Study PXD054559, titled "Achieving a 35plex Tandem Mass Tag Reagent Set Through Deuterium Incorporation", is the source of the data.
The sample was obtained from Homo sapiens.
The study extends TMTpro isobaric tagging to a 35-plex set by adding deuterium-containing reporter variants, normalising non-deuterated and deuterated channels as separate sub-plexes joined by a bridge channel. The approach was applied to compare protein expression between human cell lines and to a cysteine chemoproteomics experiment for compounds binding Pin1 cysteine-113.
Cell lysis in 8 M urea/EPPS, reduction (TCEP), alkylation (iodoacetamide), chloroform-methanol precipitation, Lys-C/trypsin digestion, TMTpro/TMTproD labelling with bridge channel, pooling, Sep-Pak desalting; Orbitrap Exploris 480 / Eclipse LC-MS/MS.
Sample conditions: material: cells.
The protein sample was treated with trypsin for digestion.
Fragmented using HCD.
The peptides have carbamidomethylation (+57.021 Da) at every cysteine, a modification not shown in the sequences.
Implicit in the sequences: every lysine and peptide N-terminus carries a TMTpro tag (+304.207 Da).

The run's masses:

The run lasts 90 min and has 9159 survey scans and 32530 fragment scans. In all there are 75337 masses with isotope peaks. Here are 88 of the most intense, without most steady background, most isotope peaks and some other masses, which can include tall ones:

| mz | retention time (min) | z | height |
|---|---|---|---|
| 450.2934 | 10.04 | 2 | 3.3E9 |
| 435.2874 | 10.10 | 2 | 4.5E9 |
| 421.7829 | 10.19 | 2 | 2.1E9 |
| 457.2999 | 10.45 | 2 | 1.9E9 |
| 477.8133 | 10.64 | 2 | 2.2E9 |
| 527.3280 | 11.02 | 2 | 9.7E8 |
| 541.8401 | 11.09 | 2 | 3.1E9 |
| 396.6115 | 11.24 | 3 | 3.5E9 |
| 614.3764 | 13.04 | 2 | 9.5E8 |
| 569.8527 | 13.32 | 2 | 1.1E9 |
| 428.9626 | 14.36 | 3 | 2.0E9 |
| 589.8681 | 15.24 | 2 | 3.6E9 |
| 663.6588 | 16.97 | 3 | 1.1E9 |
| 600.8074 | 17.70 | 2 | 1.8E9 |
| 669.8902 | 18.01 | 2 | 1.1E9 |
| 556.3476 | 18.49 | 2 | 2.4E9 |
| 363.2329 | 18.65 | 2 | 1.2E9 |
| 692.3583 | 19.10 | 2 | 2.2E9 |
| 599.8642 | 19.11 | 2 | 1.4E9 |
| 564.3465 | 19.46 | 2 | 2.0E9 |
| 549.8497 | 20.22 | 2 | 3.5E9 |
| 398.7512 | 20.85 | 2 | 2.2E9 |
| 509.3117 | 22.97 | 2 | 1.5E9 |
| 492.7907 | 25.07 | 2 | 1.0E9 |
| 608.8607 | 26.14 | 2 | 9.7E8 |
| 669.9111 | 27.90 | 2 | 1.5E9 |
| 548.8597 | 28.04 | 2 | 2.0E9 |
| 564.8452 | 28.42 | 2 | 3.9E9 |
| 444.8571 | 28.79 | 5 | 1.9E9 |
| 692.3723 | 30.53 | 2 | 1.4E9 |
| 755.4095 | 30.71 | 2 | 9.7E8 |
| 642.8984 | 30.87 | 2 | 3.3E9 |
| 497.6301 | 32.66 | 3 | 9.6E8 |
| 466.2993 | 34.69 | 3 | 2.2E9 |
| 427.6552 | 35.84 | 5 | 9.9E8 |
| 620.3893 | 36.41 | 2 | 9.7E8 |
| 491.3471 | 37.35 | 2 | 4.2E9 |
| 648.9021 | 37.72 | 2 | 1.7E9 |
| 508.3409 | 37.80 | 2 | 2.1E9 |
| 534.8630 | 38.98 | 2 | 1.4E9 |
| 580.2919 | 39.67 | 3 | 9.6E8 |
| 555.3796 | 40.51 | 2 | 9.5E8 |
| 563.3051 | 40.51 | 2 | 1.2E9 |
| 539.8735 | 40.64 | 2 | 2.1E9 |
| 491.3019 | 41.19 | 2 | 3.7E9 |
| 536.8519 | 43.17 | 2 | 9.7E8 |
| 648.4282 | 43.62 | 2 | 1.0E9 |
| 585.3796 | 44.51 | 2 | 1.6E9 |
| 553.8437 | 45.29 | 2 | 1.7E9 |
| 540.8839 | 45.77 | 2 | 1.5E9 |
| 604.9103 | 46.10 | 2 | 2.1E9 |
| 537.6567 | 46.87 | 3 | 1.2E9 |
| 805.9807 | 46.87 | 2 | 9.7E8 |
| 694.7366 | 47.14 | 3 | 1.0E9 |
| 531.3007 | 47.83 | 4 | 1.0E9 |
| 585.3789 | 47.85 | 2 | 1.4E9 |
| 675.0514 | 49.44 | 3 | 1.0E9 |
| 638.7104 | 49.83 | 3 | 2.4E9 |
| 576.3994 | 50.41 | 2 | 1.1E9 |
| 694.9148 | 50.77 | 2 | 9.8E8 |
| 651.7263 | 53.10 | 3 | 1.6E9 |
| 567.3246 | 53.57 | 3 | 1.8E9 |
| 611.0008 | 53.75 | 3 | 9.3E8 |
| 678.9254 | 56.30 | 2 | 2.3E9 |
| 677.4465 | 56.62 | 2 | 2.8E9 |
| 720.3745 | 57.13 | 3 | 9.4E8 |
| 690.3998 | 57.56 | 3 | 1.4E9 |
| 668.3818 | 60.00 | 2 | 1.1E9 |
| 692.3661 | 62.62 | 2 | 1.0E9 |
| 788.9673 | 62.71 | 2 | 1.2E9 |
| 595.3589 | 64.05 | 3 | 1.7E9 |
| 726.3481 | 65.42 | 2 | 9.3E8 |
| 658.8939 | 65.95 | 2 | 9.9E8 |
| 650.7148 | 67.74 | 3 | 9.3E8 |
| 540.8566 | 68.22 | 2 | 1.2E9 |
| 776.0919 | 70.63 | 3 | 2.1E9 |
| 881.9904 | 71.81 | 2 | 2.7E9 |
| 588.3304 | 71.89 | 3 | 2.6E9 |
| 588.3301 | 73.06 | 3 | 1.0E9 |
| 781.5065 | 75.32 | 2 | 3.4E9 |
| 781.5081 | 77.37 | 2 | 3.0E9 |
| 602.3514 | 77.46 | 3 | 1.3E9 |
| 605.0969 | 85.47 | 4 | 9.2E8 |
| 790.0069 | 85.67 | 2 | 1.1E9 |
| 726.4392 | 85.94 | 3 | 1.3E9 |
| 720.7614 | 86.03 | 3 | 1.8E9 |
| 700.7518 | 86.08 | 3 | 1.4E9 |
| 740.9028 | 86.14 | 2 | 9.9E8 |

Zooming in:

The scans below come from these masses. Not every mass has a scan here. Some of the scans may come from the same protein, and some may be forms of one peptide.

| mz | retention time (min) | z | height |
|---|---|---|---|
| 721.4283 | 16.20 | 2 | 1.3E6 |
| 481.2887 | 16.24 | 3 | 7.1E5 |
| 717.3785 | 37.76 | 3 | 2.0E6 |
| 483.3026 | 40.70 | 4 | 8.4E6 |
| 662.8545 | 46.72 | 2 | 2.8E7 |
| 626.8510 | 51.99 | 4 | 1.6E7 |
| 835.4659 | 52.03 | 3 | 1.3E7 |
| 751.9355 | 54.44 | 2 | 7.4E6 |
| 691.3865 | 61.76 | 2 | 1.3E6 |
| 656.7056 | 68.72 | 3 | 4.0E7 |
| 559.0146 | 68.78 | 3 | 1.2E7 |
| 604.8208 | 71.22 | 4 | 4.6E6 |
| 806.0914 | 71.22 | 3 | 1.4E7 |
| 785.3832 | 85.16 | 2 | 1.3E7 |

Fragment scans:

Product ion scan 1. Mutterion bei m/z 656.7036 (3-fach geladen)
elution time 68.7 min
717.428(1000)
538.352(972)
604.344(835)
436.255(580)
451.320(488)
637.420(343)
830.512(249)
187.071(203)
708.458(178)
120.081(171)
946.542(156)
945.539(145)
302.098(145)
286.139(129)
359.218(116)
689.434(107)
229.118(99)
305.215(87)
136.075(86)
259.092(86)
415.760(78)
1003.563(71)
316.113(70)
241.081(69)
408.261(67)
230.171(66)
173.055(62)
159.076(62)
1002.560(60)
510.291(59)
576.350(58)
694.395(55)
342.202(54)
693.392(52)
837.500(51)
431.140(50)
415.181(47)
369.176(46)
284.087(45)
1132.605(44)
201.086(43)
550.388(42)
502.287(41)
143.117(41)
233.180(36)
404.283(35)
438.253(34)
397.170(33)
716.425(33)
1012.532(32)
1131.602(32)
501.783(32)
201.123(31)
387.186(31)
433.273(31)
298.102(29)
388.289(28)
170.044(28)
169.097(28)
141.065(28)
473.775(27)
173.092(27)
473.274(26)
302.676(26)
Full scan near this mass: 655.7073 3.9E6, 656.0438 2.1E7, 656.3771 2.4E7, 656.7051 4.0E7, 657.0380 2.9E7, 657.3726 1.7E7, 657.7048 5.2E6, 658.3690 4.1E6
Shortlist:
#1 MPAILDGEEAVSK (0.99)
From: Abasic site processing protein HMCES (HMCES, Q96FZ2)
Ions assigned: {"451.32": "y1 +K", "538.35": "y2 +S", "637.42": "y3 +V", "708.46": "y4 +A", "837.50": "y5 +E", "436.26": "b1 +M", "604.34": "b3 +PA", "717.43": "b4 +I", "830.51": "b5 +L", "945.54": "b6 +D", "1002.56": "b7 +G", "1131.60": "b8 +E", "408.26": "a1", "576.35": "a3", "689.43": "a4", "159.08": "internal GE-28", "169.10": "internal PA", "173.06": "internal DG", "173.09": "internal EA-28", "187.07": "internal GE", "201.09": "internal EA", "201.12": "internal LD-28", "229.12": "internal LD", "241.08": "internal EE-18", "259.09": "internal EE", "284.09": "internal DGE-18", "286.14": "internal LDG", "298.10": "internal GEE-18", "302.10": "internal DGE", "316.11": "internal GEE", "342.20": "internal ILD", "387.19": "internal EAVS", "415.18": "internal LDGE", "431.14": "internal DGEE", "510.29": "internal PAILD", "305.22": "cleaved tag", "946.54": "b6 13C", "1003.56": "b7 13C", "1132.61": "b8 13C"}

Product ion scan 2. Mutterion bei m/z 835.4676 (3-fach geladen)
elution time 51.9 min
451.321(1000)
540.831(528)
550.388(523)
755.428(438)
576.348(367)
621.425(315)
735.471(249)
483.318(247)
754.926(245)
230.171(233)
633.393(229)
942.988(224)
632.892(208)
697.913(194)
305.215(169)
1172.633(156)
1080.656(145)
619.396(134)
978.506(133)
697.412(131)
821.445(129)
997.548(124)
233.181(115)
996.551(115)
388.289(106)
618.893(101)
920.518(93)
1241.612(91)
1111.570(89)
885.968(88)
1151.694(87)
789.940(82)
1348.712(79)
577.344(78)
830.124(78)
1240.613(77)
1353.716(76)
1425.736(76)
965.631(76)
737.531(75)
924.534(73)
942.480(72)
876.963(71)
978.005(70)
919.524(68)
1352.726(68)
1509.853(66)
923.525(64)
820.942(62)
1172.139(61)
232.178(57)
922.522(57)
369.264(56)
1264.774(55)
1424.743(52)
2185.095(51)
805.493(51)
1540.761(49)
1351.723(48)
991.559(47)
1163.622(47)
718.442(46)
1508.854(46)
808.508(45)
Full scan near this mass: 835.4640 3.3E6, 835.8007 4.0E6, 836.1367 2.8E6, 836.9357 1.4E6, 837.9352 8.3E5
Shortlist:
#1 KLDDAIEDCTNAVK (0.99)
From: DnaJ homolog subfamily C member 7 (DNAJC7, Q99615)
Ions assigned: {"451.32": "y1 +K", "550.39": "y2 +V", "621.43": "y3 +A", "735.47": "y4 +N", "996.55": "y6 +CT", "1111.57": "y7 +D", "1240.61": "y8 +E", "1353.72": "y9 +I", "1424.74": "y10 +A", "369.26": "b1(2+) +K", "965.63": "b3 +LD", "483.32": "b3(2+)", "1080.66": "b4 +D", "540.83": "b4(2+)", "1151.69": "b5 +A", "576.35": "b5(2+)", "1264.77": "b6 +I", "632.89": "b6(2+)", "697.41": "b7(2+) +E", "1508.85": "b8 +D", "754.93": "b8(2+)", "942.48": "b11(2+) +CTN", "978.01": "b12(2+) +A", "718.44": "y4-17", "876.96": "b10-17(2+)", "305.22": "cleaved tag", "633.39": "b6(2+) 13C", "697.91": "b7(2+) 13C", "755.43": "b8(2+) 13C", "978.51": "b12(2+) 13C", "997.55": "y6 13C", "1241.61": "y8 13C", "1425.74": "y10 13C", "1509.85": "b8 13C"}

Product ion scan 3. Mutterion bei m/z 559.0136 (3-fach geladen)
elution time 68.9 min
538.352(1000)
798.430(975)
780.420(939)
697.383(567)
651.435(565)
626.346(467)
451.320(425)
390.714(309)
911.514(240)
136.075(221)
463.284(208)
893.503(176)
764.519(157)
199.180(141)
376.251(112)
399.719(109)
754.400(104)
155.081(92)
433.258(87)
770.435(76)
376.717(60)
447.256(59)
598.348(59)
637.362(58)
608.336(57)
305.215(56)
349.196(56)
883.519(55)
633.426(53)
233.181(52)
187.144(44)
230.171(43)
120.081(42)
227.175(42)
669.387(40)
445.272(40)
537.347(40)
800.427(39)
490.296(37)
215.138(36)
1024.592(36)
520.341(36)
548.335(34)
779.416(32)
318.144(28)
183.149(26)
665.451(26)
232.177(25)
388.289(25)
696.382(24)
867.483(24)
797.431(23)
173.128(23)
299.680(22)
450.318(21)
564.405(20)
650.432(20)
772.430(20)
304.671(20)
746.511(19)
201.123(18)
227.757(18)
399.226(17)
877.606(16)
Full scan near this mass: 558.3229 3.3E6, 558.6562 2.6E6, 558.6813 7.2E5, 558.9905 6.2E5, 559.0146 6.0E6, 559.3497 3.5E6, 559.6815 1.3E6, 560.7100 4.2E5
Shortlist:
#1 ASYATIILSK (0.99)
From: Microsomal glutathione S-transferase 1 (MGST1, P10620)
Ions assigned: {"451.32": "y1 +K", "538.35": "y2 +S", "651.44": "y3 +L", "764.52": "y4 +I", "877.61": "y5 +I", "376.25": "b1 +A", "463.28": "b2 +S", "626.35": "b3 +Y", "697.38": "b4 +A", "798.43": "b5 +T", "911.51": "b6 +I", "1024.59": "b7 +I", "520.34": "y2-18", "633.43": "y3-18", "746.51": "y4-18", "445.27": "b2-18", "608.34": "b3-18", "780.42": "b5-18", "893.50": "b6-18", "598.35": "a3", "669.39": "a4", "770.44": "a5", "883.52": "a6", "173.13": "internal LS-28", "187.14": "internal TI-28", "199.18": "internal II-28", "201.12": "internal LS", "215.14": "internal TI", "227.18": "internal II", "136.08": "immonium Y", "305.22": "cleaved tag"}

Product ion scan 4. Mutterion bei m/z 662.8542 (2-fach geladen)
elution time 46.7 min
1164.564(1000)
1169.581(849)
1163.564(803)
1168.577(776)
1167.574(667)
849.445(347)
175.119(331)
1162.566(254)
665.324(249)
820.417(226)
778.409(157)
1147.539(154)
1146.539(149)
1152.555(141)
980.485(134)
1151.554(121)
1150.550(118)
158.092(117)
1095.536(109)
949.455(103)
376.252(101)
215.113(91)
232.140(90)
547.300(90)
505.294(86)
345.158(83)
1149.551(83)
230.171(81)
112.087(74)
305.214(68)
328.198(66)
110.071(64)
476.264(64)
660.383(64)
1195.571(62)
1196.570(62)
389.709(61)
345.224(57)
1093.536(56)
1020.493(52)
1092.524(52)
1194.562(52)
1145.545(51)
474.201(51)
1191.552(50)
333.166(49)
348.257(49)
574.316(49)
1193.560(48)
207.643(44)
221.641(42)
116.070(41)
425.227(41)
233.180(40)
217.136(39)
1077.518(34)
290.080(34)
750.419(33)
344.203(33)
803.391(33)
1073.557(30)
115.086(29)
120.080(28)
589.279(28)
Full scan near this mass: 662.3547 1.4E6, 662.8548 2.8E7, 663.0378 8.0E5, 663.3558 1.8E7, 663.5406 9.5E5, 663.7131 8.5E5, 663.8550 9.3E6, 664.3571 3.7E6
Shortlist:
#1 AECLAMLGR (0.99)
From: DnaJ homolog subfamily C member 7 (DNAJC7, Q99615)
Ions assigned: {"175.12": "y1 +R", "232.14": "y2 +G", "345.22": "y3 +L", "476.26": "y4 +M", "547.30": "y5 +A", "660.38": "y6 +L", "820.42": "y7 +C", "949.46": "y8 +E", "376.25": "b1 +A", "505.29": "b2 +E", "665.32": "b3 +C", "778.41": "b4 +L", "849.45": "b5 +A", "980.49": "b6 +M", "158.09": "y1-17", "215.11": "y2-17", "328.20": "y3-17", "803.39": "y7-17", "348.26": "a1", "345.16": "internal CLA", "474.20": "internal ECLA", "112.09": "immonium R-17", "305.21": "cleaved tag"}

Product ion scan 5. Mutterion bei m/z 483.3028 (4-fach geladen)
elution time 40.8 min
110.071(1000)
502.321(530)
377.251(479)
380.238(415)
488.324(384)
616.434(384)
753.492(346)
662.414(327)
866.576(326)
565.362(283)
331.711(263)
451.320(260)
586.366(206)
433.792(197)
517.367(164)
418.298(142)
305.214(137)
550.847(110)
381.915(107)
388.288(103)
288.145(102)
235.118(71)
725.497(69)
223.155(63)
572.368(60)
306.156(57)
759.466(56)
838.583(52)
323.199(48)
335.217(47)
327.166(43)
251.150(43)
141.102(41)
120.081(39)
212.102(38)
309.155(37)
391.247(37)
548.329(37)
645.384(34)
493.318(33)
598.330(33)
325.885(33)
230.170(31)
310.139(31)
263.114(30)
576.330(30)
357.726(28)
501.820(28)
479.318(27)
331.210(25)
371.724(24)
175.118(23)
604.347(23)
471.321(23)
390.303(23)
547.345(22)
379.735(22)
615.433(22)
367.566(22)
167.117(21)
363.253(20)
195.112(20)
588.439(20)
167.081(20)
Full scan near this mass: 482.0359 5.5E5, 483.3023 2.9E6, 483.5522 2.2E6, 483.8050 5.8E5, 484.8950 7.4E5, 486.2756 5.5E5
Shortlist:
#1 IVVHLHPAPPNK (0.99)
From: Vacuolar protein-sorting-associated protein 36 (VPS36, Q86VN1)
Ions assigned: {"451.32": "y1 +K", "565.36": "y2 +N", "662.41": "y3 +P", "331.71": "y3(2+)", "759.47": "y4 +P", "380.24": "y4(2+)", "418.30": "b1 +I", "517.37": "b2 +V", "616.43": "b3 +V", "753.49": "b4 +H", "377.25": "b4(2+)", "866.58": "b5 +L", "433.79": "b5(2+)", "502.32": "b6(2+) +H", "335.22": "b6(3+)", "550.85": "b7(2+) +P", "367.57": "b7(3+)", "586.37": "b8(2+) +A", "391.25": "b8(3+)", "645.38": "y3-17", "323.20": "y3-17(2+)", "371.72": "y4-17(2+)", "493.32": "b6-18(2+)", "390.30": "a1", "588.44": "a3", "725.50": "a4", "838.58": "a5", "167.12": "internal PP-28", "195.11": "internal PP", "212.10": "internal PN", "223.16": "internal HL-28", "235.12": "internal HP", "251.15": "internal HL", "306.16": "internal HPA", "309.16": "internal PPN", "110.07": "immonium H", "305.21": "cleaved tag"}

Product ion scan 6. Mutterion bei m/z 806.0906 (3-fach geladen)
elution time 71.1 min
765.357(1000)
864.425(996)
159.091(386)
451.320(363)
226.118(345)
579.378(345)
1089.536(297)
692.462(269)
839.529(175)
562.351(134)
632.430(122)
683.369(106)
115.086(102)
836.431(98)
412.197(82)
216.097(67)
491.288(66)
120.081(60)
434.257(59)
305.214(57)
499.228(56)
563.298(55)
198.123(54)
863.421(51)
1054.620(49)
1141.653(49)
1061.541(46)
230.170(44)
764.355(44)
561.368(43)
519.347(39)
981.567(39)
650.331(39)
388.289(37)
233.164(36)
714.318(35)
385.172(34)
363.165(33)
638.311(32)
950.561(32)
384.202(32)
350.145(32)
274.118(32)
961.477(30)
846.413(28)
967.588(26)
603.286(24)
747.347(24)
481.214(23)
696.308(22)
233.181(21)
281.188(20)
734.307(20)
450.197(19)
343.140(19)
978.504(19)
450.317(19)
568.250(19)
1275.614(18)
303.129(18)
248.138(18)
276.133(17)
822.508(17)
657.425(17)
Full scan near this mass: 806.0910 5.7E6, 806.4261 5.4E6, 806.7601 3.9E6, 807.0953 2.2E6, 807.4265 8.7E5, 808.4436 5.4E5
Shortlist:
#1 EESDVPQWSSQFLQK (0.99)
From: Abasic site processing protein HMCES (HMCES, Q96FZ2)
Ions assigned: {"451.32": "y1 +K", "579.38": "y2 +Q", "692.46": "y3 +L", "839.53": "y4 +F", "967.59": "y5 +Q", "1054.62": "y6 +S", "1141.65": "y7 +S", "434.26": "b1 +E", "563.30": "b2 +E", "650.33": "b3 +S", "765.36": "b4 +D", "864.43": "b5 +V", "961.48": "b6 +P", "1089.54": "b7 +Q", "1275.61": "b8 +W", "561.37": "y2-18", "562.35": "y2-17", "822.51": "y4-17", "950.56": "y5-17", "747.35": "b4-18", "846.41": "b5-18", "836.43": "a5", "1061.54": "a7", "198.12": "internal PQ-28", "216.10": "internal SQ", "226.12": "internal PQ", "248.14": "internal QF-28", "274.12": "internal WS", "276.13": "internal QF", "303.13": "internal SSQ", "363.17": "internal SQF", "412.20": "internal PQW", "450.20": "internal SSQF", "499.23": "internal PQWS", "714.32": "internal PQWSSQ", "120.08": "immonium F", "159.09": "immonium W", "305.21": "cleaved tag"}

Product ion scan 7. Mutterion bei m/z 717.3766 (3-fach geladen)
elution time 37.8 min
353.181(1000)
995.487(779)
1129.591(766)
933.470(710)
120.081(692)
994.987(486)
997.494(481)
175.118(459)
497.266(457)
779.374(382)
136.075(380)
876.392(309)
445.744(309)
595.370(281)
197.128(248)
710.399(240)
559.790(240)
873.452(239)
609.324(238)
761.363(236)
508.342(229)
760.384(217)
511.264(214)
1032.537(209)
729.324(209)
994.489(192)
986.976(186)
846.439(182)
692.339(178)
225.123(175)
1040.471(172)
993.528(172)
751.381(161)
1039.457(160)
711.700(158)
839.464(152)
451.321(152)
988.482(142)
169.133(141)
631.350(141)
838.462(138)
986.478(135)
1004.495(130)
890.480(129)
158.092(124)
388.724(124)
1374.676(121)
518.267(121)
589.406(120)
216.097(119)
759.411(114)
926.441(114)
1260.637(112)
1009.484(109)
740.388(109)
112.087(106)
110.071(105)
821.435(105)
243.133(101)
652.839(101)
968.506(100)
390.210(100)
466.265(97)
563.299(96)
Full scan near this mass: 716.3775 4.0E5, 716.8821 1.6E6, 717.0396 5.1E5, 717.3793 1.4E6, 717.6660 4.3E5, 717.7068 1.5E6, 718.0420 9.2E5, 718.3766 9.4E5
Shortlist:
#1 RWENMPVSQSLQTNR (0.99)
From: Vacuolar protein-sorting-associated protein 36 (VPS36, Q86VN1)
Ions assigned: {"175.12": "y1 +R", "390.21": "y3 +TN", "518.27": "y4 +Q", "631.35": "y5 +L", "846.44": "y7 +QS", "933.47": "y8 +S", "1032.54": "y9 +V", "1129.59": "y10 +P", "1260.64": "y11 +M", "1374.68": "y12 +N", "388.72": "b3(2+) +RWE", "890.48": "b4 +N", "445.74": "b4(2+)", "511.26": "b5(2+) +M", "559.79": "b6(2+) +P", "609.32": "b7(2+) +V", "652.84": "b8(2+) +S", "760.38": "b10(2+) +QS", "158.09": "y1-17", "759.41": "b3-17", "873.45": "b4-17", "1004.50": "b5-17", "751.38": "b10-18(2+)", "711.70": "p-17(3+)", "112.09": "immonium R-17"}

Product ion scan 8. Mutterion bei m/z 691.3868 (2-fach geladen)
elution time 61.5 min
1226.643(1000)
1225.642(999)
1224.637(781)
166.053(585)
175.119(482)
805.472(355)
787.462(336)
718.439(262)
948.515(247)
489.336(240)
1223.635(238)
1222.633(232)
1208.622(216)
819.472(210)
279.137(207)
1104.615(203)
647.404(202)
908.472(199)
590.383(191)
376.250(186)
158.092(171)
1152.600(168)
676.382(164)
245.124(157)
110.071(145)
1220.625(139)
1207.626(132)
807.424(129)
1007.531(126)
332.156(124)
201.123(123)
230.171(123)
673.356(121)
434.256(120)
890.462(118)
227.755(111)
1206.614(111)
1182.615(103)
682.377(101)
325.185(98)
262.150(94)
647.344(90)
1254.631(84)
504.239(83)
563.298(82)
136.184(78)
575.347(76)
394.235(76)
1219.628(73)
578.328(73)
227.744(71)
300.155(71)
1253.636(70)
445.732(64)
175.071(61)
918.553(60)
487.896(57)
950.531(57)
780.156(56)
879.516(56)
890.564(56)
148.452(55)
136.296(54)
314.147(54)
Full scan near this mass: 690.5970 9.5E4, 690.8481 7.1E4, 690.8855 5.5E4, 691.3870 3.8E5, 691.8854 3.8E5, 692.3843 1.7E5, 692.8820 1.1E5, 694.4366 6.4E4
Shortlist:
#1 EELMTVLSR (0.99)
From: Laminin subunit alpha-3 (LAMA3, Q16787)
Ions assigned: {"175.12": "y1 +R", "262.15": "y2 +S", "575.35": "y5 +TVL", "819.47": "y7 +LM", "948.52": "y8 +E", "434.26": "b1 +E", "563.30": "b2 +E", "676.38": "b3 +L", "807.42": "b4 +M", "908.47": "b5 +T", "1007.53": "b6 +V", "158.09": "y1-17", "245.12": "y2-17", "890.46": "b5-18", "682.38": "p-18(2+)"}

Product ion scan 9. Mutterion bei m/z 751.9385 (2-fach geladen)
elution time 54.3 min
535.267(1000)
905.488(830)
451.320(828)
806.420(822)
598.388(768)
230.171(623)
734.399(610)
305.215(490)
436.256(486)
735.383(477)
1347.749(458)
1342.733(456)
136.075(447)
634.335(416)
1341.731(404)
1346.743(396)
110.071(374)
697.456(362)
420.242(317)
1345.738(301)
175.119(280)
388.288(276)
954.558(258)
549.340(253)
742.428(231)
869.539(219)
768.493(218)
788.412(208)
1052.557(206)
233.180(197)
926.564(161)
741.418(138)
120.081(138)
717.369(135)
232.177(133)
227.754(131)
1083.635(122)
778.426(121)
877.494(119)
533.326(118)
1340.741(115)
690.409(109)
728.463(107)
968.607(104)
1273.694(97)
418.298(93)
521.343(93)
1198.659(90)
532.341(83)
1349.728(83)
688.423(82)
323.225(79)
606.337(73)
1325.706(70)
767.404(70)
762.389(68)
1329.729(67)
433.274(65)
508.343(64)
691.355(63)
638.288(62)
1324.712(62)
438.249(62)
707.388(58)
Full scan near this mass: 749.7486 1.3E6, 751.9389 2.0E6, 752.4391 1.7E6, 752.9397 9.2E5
Shortlist:
#1 DDVTAVFK (0.99)
From: Hamartin (TSC1, Q92574)
Ions assigned: {"451.32": "y1 +K", "598.39": "y2 +F", "697.46": "y3 +V", "768.49": "y4 +A", "869.54": "y5 +T", "968.61": "y6 +V", "1083.64": "y7 +D", "420.24": "b1 +D", "535.27": "b2 +D", "634.34": "b3 +V", "735.38": "b4 +T", "806.42": "b5 +A", "905.49": "b6 +V", "1052.56": "b7 +F", "717.37": "b4-18", "788.41": "b5-18", "606.34": "a3", "707.39": "a4", "778.43": "a5", "877.49": "a6", "120.08": "immonium F", "305.22": "cleaved tag"}

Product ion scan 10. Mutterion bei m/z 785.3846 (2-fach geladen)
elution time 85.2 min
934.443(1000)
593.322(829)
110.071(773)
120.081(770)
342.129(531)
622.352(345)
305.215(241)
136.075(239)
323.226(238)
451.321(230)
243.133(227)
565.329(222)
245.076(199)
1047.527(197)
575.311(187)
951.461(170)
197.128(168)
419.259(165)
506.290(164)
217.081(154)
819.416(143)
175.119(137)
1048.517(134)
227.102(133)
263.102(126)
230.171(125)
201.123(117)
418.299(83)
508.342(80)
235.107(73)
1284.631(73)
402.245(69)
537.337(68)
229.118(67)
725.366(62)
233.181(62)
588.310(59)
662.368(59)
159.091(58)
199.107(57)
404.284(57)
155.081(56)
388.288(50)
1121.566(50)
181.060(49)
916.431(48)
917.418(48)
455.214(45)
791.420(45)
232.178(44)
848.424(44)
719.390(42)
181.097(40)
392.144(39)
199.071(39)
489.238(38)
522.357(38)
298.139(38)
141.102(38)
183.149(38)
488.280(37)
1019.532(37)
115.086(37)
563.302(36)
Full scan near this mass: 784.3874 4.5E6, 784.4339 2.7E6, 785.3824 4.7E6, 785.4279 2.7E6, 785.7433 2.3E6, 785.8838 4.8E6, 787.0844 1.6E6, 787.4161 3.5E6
Shortlist:
#1 NSSPEDLFDEI (0.98)
From: DNA repair protein XRCC4 (XRCC4, Q13426)
Ions assigned: {"419.26": "b1 +N", "506.29": "b2 +S", "593.32": "b3 +S", "819.42": "b5 +PE", "934.44": "b6 +D", "1047.53": "b7 +L", "243.13": "y2-18", "488.28": "b2-18", "575.31": "b3-18", "916.43": "b6-18", "917.42": "b6-17", "565.33": "a3", "791.42": "a5", "1019.53": "a7", "199.11": "internal PE-28", "201.12": "internal DL-28", "217.08": "internal ED-28", "227.10": "internal PE", "229.12": "internal DL", "235.11": "internal FD-28", "245.08": "internal ED", "263.10": "internal FD", "342.13": "internal PED", "392.14": "internal FDE", "455.21": "internal PEDL", "120.08": "immonium F", "305.22": "cleaved tag"}

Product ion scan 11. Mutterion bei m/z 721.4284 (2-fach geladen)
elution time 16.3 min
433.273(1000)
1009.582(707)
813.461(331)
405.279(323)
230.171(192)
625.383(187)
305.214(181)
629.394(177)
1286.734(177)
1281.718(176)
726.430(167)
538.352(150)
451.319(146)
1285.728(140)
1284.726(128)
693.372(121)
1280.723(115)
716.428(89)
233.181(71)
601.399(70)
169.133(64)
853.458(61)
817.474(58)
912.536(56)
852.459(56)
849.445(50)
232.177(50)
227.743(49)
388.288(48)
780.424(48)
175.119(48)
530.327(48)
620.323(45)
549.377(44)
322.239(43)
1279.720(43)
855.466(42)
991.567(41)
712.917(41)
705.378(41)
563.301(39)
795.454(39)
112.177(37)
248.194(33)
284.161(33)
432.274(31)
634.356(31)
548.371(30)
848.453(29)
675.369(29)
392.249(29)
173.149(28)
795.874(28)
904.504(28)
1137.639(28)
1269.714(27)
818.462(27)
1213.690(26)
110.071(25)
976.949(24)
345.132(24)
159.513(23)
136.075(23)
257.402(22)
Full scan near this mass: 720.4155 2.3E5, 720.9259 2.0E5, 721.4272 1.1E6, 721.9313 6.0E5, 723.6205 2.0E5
Shortlist:
#1 QPVSTSSK (0.99)
From: Syndetin (VPS50, Q96JG6)
Ions assigned: {"451.32": "y1 +K", "538.35": "y2 +S", "625.38": "y3 +S", "726.43": "y4 +T", "813.46": "y5 +S", "912.54": "y6 +V", "1009.58": "y7 +P", "433.27": "b1 +Q", "530.33": "b2 +P", "629.39": "b3 +V", "716.43": "b4 +S", "817.47": "b5 +T", "904.50": "b6 +S", "795.45": "y5-18", "991.57": "y7-18", "405.28": "a1", "601.40": "a3", "712.92": "p-17(2+)", "284.16": "internal PVS", "305.21": "cleaved tag"}

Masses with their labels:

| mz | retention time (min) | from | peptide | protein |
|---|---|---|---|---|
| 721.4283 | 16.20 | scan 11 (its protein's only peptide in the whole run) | QPVSTSSK | VPS50 (rests on one peptide) |
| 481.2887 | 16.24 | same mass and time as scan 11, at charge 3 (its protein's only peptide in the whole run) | QPVSTSSK | VPS50 (rests on one peptide) |
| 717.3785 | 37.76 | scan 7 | RWENMPVSQSLQTNR | VPS36 |
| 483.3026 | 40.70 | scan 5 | IVVHLHPAPPNK | VPS36 |
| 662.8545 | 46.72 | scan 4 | AECLAMLGR | DNAJC7 |
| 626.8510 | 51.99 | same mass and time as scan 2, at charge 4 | KLDDAIEDCTNAVK | DNAJC7 |
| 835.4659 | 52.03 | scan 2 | KLDDAIEDCTNAVK | DNAJC7 |
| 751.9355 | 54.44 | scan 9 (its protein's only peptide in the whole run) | DDVTAVFK | TSC1 (rests on one peptide) |
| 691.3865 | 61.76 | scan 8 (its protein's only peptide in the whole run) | EELMTVLSR | LAMA3 (rests on one peptide) |
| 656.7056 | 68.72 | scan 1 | MPAILDGEEAVSK | HMCES |
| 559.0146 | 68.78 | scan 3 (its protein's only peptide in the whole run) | ASYATIILSK | MGST1 (rests on one peptide) |
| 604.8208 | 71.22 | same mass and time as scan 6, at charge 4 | EESDVPQWSSQFLQK | HMCES |
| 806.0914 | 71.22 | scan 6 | EESDVPQWSSQFLQK | HMCES |
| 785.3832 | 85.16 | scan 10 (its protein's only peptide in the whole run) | NSSPEDLFDEI | XRCC4 (rests on one peptide) |

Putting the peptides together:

- Scans 1 and 6: 2 peptides of Abasic site processing protein HMCES (HMCES, Q96FZ2). These scans cover residues 213-225 and 307-321 of its 354 residues.
- Scans 2 and 4: 2 peptides of DnaJ homolog subfamily C member 7 (DNAJC7, Q99615). These scans cover residues 183-191 and 309-322 of its 494 residues.
- Scans 5 and 7: 2 peptides of Vacuolar protein-sorting-associated protein 36 (VPS36, Q86VN1). These scans cover residues 82-93 and 130-144 of its 386 residues.